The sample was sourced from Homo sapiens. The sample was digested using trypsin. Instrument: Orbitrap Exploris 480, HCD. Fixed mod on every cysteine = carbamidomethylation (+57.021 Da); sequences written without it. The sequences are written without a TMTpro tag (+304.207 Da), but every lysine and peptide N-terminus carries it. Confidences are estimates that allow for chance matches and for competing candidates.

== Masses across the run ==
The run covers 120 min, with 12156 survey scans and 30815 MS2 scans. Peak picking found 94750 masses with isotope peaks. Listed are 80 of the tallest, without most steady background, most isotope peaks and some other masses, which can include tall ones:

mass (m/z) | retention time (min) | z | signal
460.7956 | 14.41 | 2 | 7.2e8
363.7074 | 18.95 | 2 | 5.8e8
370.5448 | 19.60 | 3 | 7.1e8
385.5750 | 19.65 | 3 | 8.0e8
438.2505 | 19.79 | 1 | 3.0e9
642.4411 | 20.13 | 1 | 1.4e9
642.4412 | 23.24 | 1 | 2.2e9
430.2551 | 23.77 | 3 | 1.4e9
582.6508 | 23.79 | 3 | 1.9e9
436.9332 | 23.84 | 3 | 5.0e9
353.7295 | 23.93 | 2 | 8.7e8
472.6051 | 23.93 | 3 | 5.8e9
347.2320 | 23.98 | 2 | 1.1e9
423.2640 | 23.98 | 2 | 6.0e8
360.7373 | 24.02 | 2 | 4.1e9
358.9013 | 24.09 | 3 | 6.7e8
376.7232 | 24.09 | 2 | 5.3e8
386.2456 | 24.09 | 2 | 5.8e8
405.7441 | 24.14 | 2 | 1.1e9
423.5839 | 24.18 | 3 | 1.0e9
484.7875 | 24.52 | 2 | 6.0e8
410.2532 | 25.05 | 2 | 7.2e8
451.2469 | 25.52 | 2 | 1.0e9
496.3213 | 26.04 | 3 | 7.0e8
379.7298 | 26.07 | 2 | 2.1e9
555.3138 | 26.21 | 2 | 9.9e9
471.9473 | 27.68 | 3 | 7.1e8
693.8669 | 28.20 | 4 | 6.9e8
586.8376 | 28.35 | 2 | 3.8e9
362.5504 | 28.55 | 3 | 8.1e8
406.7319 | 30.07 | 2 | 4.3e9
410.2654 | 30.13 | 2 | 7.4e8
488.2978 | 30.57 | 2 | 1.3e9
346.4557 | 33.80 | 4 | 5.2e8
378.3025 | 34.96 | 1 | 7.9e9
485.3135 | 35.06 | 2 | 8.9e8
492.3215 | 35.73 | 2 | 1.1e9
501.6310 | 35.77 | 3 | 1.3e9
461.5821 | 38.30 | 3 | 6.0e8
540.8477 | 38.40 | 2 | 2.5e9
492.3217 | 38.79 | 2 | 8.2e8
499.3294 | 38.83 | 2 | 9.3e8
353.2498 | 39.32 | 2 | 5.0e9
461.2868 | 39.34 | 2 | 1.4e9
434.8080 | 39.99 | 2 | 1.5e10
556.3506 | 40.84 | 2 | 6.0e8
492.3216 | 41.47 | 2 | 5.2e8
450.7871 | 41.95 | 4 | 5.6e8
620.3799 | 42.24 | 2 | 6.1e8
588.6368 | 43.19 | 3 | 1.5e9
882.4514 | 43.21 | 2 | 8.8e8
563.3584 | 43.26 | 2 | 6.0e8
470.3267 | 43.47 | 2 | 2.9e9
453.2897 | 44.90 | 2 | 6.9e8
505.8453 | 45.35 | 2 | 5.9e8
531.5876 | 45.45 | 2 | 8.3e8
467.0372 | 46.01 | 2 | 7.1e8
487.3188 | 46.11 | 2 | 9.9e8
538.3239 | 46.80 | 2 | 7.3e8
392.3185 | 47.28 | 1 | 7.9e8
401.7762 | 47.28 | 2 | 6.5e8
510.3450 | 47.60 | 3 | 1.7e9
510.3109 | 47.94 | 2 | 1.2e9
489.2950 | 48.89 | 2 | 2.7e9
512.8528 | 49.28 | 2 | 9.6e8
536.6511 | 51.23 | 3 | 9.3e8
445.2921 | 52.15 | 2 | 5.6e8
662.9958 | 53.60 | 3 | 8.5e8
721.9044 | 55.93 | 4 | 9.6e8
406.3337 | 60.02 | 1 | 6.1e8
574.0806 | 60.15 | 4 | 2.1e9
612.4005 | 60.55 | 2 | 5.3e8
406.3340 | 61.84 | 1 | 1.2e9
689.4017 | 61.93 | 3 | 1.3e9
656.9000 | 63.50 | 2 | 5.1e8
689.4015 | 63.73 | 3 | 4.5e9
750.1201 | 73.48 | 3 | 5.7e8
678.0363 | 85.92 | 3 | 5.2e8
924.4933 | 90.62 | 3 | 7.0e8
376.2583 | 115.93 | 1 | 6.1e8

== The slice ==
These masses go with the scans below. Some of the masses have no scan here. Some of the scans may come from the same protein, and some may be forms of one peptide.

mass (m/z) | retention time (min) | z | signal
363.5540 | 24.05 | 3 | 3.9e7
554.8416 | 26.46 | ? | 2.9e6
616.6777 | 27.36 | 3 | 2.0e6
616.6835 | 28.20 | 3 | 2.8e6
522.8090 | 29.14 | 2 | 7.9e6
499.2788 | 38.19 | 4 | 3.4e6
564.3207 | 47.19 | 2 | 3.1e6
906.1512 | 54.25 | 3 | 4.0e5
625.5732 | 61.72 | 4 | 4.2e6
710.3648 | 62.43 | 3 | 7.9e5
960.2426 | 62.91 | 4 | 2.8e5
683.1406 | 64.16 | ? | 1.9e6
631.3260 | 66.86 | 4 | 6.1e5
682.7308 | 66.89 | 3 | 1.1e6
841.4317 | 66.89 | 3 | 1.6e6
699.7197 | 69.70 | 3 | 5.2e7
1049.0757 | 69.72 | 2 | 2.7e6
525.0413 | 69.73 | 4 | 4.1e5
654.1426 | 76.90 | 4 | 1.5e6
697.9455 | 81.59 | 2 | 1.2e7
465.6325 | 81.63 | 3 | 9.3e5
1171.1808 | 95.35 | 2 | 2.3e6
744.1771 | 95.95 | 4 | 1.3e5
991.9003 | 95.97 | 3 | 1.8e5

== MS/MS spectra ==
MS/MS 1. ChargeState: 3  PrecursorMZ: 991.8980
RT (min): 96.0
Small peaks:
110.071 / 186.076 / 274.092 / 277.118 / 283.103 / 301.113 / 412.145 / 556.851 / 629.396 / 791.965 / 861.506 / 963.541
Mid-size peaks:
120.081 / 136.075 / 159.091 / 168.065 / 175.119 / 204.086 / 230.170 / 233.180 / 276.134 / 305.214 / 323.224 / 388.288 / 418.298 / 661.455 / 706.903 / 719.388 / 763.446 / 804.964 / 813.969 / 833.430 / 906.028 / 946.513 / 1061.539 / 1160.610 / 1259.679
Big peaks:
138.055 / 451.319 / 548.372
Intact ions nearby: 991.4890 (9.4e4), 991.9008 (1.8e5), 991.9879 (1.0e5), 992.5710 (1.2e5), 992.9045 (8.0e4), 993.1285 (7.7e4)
Ions assigned:
mz,ion
451.319,y1
548.372,y2
661.455,y3
556.851,b4++
706.903,b7++
763.446,b8++
813.969,b9++
906.028,b11++
963.541,b12++
804.964,b9-H2O++
861.506,b10-H2O++
283.103,int. GNE-H2O
301.113,int. GNE
120.081,F immonium
305.214,intact tag
Possible peptides:
1. KFLDGNELTLADCNLLPK - 99%

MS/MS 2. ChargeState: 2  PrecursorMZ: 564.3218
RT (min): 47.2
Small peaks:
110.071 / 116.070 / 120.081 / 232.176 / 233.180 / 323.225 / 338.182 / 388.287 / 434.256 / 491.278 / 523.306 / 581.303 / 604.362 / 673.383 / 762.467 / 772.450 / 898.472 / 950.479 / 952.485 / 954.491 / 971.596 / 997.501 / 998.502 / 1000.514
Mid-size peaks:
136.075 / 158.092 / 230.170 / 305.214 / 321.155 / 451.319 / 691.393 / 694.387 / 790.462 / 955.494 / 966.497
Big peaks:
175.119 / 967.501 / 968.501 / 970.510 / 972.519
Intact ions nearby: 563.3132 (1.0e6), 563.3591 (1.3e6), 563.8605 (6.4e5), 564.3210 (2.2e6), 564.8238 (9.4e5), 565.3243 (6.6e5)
Ions assigned:
mz,ion
175.119,y1
338.182,y2
581.303,y5
694.387,y6
434.256,b1
604.362,b3
691.393,b4
790.462,b5
158.092,y1-NH3
321.155,y2-NH3
673.383,b4-H2O
772.450,b5-H2O
762.467,a5
136.075,Y immonium
305.214,intact tag
Possible peptides:
1. Q[+0.9840]IGSVYR - 99%

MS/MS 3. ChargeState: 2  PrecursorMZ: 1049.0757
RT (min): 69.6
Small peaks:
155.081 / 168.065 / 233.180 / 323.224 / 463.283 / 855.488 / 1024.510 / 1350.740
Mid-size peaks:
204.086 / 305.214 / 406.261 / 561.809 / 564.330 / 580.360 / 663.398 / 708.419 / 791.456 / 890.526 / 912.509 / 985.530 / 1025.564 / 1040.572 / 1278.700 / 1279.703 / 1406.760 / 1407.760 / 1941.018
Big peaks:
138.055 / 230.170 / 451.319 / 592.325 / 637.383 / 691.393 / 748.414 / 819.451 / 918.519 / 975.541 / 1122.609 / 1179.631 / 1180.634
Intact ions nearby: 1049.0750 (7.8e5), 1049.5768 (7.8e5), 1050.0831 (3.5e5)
Ions assigned:
mz,ion
451.319,y1
580.360,y2
637.383,y3
708.419,y4
855.488,y5
912.509,y6
1025.564,y7
1122.609,y8
561.809,y8++
1179.631,y9
1278.700,y10
1406.760,y12
406.261,b1
463.283,b2
592.325,b3
691.393,b4
748.414,b5
819.451,b6
918.519,b7
975.541,b8
564.330,a3
663.398,a4
791.456,a6
890.526,a7
155.081,int. GP
305.214,intact tag
1180.634,y9 isotope
Possible peptides:
1. TGEVGAVGPP[+15.9949]GFAGEK - 90%

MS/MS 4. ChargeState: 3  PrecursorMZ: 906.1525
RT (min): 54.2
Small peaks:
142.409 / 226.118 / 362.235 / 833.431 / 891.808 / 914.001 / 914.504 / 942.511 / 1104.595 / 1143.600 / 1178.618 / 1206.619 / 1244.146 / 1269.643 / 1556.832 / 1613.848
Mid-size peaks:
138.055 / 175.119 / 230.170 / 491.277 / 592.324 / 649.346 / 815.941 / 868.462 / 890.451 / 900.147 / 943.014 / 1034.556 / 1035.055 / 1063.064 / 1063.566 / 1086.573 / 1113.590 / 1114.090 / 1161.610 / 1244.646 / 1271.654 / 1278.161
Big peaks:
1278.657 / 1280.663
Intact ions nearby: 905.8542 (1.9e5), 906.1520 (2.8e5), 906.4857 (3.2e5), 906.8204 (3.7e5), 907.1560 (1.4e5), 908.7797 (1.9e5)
Ions assigned:
mz,ion
175.119,y1
868.462,y9
815.941,y18++
914.001,y20++
942.511,y21++
1034.556,y23++
1063.064,y24++
1113.590,y25++
362.235,b1
491.277,b2
592.324,b3
649.346,b4
833.431,b6
890.451,b7
1086.573,b9
1143.600,b10
1104.595,y11-NH3
1161.610,y12-NH3
1556.832,y17-NH3
1613.848,y18-NH3
1206.619,b25-NH3++
900.147,prec-H2O+++
226.118,int. PQ
914.504,y20++ isotope
943.014,y21++ isotope
1035.055,y23++ isotope
1063.566,y24++ isotope
1114.090,y25++ isotope
Possible peptides:
1. GETGPSGPVGPAGAVGPRGPSGPQGIR - 90%

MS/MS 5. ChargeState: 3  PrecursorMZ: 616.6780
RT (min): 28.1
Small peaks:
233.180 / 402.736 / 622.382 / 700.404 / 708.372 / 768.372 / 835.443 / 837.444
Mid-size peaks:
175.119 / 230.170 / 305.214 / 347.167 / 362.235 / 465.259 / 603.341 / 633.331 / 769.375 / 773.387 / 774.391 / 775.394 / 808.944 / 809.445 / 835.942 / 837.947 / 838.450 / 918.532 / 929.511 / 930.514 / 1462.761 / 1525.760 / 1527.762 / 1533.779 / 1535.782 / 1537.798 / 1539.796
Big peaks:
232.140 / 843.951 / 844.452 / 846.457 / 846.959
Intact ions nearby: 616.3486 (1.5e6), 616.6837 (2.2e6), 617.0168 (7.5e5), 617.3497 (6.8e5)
Ions assigned:
mz,ion
175.119,y1
232.140,y2
347.167,y3
362.235,b1
603.341,b4
844.452,b7
808.944,b12++
305.214,intact tag
809.445,b12++ isotope
Possible peptides:
1. GP[+15.9949]AGPSGPAGKDGR - 70%
2. none of these - 30%

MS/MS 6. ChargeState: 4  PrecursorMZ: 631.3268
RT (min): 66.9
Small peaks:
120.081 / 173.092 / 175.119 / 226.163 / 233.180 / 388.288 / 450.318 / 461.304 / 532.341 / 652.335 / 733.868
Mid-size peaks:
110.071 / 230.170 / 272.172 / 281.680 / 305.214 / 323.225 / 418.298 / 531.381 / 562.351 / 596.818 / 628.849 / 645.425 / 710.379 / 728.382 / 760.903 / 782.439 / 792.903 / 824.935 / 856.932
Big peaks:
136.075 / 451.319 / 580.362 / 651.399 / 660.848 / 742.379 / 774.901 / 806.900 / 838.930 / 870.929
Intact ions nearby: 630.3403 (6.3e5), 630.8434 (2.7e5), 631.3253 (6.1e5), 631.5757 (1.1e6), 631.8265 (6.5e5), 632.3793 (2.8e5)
Ions assigned:
mz,ion
451.319,y1
226.163,y1++
580.362,y2
651.399,y3
782.439,y4
418.298,b1
531.381,b2
645.425,b3
596.818,b7++
660.848,b8++
742.379,b9++
806.900,b10++
870.929,b11++
562.351,y2-H2O
281.680,y2-H2O++
652.335,b8-NH3++
733.868,b9-NH3++
136.075,Y immonium
305.214,intact tag
Possible peptides:
1. ILNEM[+15.9949]RDQYEQMAEK - 99%

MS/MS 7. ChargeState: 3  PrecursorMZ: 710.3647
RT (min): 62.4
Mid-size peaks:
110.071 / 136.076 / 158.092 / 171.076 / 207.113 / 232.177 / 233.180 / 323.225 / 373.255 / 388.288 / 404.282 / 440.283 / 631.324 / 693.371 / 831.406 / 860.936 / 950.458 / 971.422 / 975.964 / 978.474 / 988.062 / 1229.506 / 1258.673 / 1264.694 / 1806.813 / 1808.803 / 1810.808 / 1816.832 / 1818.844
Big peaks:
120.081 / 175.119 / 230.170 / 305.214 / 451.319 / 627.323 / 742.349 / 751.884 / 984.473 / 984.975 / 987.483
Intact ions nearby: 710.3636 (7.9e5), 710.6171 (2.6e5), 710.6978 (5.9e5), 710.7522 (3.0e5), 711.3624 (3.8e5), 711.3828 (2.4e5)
Ions assigned:
mz,ion
175.119,y1
627.323,y5
742.349,y6
971.422,y8
1229.506,y10
831.406,y11++
751.884,b7++
860.936,b9++
158.092,y1-NH3
440.283,a1
120.081,F immonium
136.076,Y immonium
305.214,intact tag
Possible peptides:
1. YKEENDDFASFR - 99%

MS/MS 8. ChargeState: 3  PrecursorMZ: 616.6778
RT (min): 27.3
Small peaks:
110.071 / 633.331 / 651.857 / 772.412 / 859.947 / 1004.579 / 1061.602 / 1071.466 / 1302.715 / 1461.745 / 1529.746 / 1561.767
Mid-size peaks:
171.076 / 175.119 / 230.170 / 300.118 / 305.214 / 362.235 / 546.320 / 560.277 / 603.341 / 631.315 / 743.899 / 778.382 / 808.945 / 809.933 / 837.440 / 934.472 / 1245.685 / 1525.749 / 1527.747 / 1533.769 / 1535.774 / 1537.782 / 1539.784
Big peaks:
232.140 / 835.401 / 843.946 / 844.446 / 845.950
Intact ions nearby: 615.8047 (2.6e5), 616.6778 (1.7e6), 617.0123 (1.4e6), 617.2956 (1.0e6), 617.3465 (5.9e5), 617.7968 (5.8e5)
Ions assigned:
mz,ion
175.119,y1
232.140,y2
1004.579,y7
1061.602,y8
1245.685,y10
1302.715,y11
651.857,y11++
743.899,y13++
362.235,b1
546.320,b3
603.341,b4
844.446,b7
808.945,b12++
305.214,intact tag
Possible peptides:
1. GP[+15.9949]AGPSGPAGKDGR - 75%
2. none of these - 25%

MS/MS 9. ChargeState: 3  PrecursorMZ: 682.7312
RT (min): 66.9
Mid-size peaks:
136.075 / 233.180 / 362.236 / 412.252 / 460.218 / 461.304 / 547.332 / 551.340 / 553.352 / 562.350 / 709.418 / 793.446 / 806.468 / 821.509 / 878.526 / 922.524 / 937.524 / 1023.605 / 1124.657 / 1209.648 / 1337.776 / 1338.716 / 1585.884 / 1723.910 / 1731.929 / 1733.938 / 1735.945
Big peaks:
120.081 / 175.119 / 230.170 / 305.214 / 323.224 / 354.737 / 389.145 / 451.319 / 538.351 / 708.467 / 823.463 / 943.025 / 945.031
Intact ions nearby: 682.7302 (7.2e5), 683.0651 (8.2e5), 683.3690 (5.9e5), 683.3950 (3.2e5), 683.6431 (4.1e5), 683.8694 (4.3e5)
Ions assigned:
mz,ion
175.119,y1
708.467,y3
354.737,y3++
412.252,y4++
1023.605,y6
1124.657,y7
1337.776,y9
1585.884,y11
793.446,y11++
362.236,b1
461.304,b2
562.350,b3
709.418,b4
823.463,b5
922.524,b6
1338.716,b10
806.468,y4-NH3
120.081,F immonium
305.214,intact tag
Possible peptides:
1. GVTFNVTTVDTKR - 99%

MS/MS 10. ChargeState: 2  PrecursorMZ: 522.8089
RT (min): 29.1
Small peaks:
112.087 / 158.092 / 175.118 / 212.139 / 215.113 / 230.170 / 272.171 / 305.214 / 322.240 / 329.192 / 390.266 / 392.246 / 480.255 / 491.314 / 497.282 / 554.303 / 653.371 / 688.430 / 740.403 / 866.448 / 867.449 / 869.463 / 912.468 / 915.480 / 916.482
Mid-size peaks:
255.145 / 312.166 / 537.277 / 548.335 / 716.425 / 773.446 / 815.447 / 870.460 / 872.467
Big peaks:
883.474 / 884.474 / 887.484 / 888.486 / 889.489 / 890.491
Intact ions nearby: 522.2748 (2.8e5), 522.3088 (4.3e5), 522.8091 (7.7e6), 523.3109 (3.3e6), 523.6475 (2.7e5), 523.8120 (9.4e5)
Ions assigned:
mz,ion
175.118,y1
272.171,y2
329.192,y3
497.282,y5
554.303,y6
653.371,y7
392.246,b1
491.314,b2
548.335,b3
716.425,b5
773.446,b6
158.092,y1-NH3
255.145,y2-NH3
312.166,y3-NH3
480.255,y5-NH3
537.277,y6-NH3
688.430,a5
112.087,R-NH3 immonium
305.214,intact tag
Possible peptides:
1. SVGPAGPR - 99%

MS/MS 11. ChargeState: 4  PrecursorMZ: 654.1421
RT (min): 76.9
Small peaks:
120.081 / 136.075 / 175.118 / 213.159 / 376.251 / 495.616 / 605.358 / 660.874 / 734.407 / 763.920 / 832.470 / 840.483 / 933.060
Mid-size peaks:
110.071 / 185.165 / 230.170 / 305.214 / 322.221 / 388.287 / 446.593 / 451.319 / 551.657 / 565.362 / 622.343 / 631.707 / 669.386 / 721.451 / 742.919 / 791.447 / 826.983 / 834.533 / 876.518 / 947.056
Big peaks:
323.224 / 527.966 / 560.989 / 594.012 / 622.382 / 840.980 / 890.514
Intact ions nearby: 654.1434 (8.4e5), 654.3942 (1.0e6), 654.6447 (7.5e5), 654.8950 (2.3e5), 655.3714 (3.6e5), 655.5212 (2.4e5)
Ions assigned:
mz,ion
451.319,y1
565.362,y2
622.382,y3
721.451,y4
834.533,y5
669.386,b6++
446.593,b6+++
742.919,b7++
495.616,b7+++
791.447,b8++
527.966,b8+++
840.980,b9++
560.989,b9+++
890.514,b10++
594.012,b10+++
947.056,b11++
631.707,b11+++
605.358,y3-NH3
660.874,b6-NH3++
734.407,b7-NH3++
832.470,b9-NH3++
185.165,int. VL-CO
213.159,int. VL
120.081,F immonium
305.214,intact tag
Possible peptides:
1. VKDRDDFPVVLVGNK - 99%

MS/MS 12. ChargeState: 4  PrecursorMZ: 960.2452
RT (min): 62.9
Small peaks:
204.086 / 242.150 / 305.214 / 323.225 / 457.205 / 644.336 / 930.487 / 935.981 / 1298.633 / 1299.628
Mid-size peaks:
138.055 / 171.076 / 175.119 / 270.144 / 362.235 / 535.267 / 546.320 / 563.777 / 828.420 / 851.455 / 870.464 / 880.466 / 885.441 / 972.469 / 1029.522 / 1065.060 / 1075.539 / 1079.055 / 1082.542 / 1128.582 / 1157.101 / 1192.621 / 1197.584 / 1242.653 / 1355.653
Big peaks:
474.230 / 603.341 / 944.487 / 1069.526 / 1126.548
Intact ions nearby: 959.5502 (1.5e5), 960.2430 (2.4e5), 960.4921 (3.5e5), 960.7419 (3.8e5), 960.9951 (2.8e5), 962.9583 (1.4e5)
Ions assigned:
mz,ion
175.119,y1
474.230,y4
644.336,y6
828.420,y8
885.441,y9
972.469,y10
1069.526,y11
535.267,y11++
1126.548,y12
563.777,y12++
1197.584,y13
1298.633,y14
1355.653,y15
362.235,b1
546.320,b3
603.341,b4
870.464,b7
851.455,b12++
944.487,b14++
1029.522,b16++
1079.055,b17++
1128.582,b18++
1157.101,b19++
1192.621,b20++
457.205,y4-NH3
935.981,b14-NH3++
171.076,int. P[+15.9949]G
270.144,int. P[+15.9949]GV
305.214,intact tag
1299.628,y14 isotope
Possible peptides:
1. GPSGPP[+15.9949]GP[+15.9949]DGNKGEP[+15.9949]GVVGAVGTAGPSGPSGLP[+15.9949]GER - 65%
2. none of these - 35%

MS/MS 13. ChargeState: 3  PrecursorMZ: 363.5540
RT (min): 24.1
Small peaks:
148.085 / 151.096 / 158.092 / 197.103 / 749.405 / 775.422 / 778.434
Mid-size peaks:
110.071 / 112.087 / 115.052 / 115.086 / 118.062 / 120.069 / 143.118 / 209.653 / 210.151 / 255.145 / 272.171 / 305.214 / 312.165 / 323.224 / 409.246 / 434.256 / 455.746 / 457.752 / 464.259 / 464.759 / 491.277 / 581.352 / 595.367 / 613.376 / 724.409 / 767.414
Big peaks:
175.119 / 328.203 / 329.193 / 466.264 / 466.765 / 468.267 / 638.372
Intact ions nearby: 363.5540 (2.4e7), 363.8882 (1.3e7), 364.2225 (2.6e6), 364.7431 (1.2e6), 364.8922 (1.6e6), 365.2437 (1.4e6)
Ions assigned:
mz,ion
175.119,y1
272.171,y2
329.193,y3
328.203,y6++
434.256,b1
491.277,b2
409.246,b5++
158.092,y1-NH3
255.145,y2-NH3
312.165,y3-NH3
468.267,y4-NH3
581.352,y5-NH3
638.372,y6-NH3
112.087,R-NH3 immonium
305.214,intact tag
Possible peptides:
1. EGLRGPR - 99%

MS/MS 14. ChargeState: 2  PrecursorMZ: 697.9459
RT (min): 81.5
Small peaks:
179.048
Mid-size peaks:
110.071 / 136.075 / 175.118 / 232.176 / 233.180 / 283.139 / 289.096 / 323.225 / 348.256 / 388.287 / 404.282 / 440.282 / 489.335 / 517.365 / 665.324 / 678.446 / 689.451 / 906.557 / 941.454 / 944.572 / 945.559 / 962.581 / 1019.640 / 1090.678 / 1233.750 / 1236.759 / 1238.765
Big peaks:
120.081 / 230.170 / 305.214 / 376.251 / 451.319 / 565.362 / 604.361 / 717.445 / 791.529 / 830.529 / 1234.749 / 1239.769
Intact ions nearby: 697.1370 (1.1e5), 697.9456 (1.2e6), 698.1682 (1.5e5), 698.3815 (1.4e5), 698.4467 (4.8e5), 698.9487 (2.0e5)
Ions assigned:
mz,ion
451.319,y1
565.362,y2
678.446,y3
791.529,y4
906.557,y5
1019.640,y6
376.251,b1
489.335,b2
604.361,b3
717.445,b4
830.529,b5
944.572,b6
348.256,a1
689.451,a4
305.214,intact tag
Possible peptides:
1. ALDLINK - 99%

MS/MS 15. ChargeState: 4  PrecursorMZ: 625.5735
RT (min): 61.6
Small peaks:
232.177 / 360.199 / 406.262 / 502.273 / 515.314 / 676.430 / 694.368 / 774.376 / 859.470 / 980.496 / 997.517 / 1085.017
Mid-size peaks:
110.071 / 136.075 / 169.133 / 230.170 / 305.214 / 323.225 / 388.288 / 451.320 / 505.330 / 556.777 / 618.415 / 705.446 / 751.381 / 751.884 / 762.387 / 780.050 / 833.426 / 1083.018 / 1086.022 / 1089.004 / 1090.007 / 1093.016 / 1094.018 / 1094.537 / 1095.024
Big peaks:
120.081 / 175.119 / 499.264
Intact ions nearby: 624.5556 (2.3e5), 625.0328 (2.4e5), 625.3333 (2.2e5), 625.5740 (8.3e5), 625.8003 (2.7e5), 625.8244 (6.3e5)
Compared with scan 7, the neutral mass is about 370.19 Da heavier. Shared peaks include that scan's b7++ and y1. Moved by the same mass: scan 7's y5 to 997.517 (y8 here).
Ions assigned:
mz,ion
175.119,y1
997.517,y8
499.264,y8++
556.777,y9++
515.314,b3++
694.368,b6++
751.884,b7++
762.387,y6-NH3
833.426,y7-NH3
980.496,y8-NH3
1094.537,y9-H2O
120.081,F immonium
136.075,Y immonium
305.214,intact tag
Possible peptides:
1. YKEENDDFASFRVDR - 90%

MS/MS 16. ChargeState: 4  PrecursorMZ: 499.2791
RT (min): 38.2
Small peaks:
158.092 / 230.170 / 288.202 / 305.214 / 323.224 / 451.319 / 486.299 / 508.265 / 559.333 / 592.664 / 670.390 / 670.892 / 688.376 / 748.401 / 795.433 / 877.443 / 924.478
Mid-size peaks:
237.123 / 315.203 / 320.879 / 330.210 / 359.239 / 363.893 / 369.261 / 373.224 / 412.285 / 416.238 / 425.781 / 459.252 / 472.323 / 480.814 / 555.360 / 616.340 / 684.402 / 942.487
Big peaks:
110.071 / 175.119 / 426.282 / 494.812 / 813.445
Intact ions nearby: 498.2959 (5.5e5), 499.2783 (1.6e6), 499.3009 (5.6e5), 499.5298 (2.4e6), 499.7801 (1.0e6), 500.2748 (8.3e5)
Ions assigned:
mz,ion
175.119,y1
288.202,y2
359.239,y3
472.323,y4
748.401,y6
877.443,y7
369.261,b1++
426.282,b2++
494.812,b3++
330.210,b3+++
559.333,b4++
373.224,b4+++
416.238,b5+++
688.376,b6++
459.252,b6+++
508.265,b7+++
158.092,y1-NH3
555.360,y5-CH4SO
684.402,y6-CH4SO
813.445,y7-CH4SO
942.487,y8-CH4SO
486.299,b3-NH3++
110.071,H immonium
305.214,intact tag
Possible peptides:
1. KNHEEEM[+15.9949]LALR - 99%

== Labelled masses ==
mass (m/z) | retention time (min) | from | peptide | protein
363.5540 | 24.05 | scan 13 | EGLRGPR | COL1A2
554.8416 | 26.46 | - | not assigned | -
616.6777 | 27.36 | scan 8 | GP[+15.9949]AGPSGPAGKDGR (uncertain) | COL1A2, if the peptide is right
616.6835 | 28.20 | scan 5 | GP[+15.9949]AGPSGPAGKDGR (uncertain) | COL1A2, if the peptide is right
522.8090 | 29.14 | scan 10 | SVGPAGPR | COL1A2
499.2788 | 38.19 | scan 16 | KNHEEEM[+15.9949]LALR | KRT16 (or a close relative), a contaminant
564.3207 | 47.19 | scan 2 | Q[+0.9840]IGSVYR | HRG
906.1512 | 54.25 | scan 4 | GETGPSGPVGPAGAVGPRGPSGPQGIR | COL1A2
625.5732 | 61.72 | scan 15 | YKEENDDFASFRVDR | HRG
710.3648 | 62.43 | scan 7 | YKEENDDFASFR | HRG
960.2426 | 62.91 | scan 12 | GPSGPP[+15.9949]GP[+15.9949]DGNKGEP[+15.9949]GVVGAVGTAGPSGPSGLP[+15.9949]GER (uncertain) | COL1A2, if the peptide is right
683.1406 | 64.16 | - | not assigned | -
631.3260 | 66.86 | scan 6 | ILNEM[+15.9949]RDQYEQMAEK | KRT16 (or a close relative), a contaminant
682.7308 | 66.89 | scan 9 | GVTFNVTTVDTKR | CLIC1
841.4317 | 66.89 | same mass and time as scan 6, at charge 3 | ILNEM[+15.9949]RDQYEQMAEK | KRT16 (or a close relative), a contaminant
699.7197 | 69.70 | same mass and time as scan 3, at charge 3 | TGEVGAVGPP[+15.9949]GFAGEK | COL1A2
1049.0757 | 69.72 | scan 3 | TGEVGAVGPP[+15.9949]GFAGEK | COL1A2
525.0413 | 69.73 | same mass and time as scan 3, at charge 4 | TGEVGAVGPP[+15.9949]GFAGEK | COL1A2
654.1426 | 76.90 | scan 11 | VKDRDDFPVVLVGNK | RRAS
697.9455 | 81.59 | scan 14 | ALDLINK | HRG
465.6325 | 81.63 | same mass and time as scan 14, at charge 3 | ALDLINK | HRG
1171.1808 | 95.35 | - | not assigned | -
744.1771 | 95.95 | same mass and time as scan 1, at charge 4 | KFLDGNELTLADCNLLPK | CLIC1
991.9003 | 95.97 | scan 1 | KFLDGNELTLADCNLLPK | CLIC1

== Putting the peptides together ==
- Scans 1 and 9: 2 peptides of Chloride intracellular channel protein 1 (CLIC1, O00299). These scans cover residues 38-50 and 166-183 of its 241 residues.
- Scans 2, 7, 14 and 15: 4 peptides of Histidine-rich glycoprotein (HRG, P04196). These scans cover residues 34-40, 165-179 and 454-460 of its 525 residues.
- Scans 3, 4, 10 and 13: 4 peptides of Collagen alpha-2(I) chain (COL1A2, P08123). These scans cover residues 816-822, 831-846, 979-1005 and 1046-1053 of its 1366 residues. Scans 5, 8 and 12 may belong here too.
- Scans 6 and 16: 2 peptides of Keratin, type I cytoskeletal 16 (KRT16, P08779), a common contaminant. These scans cover residues 253-263 and 285-299 of its 473 residues.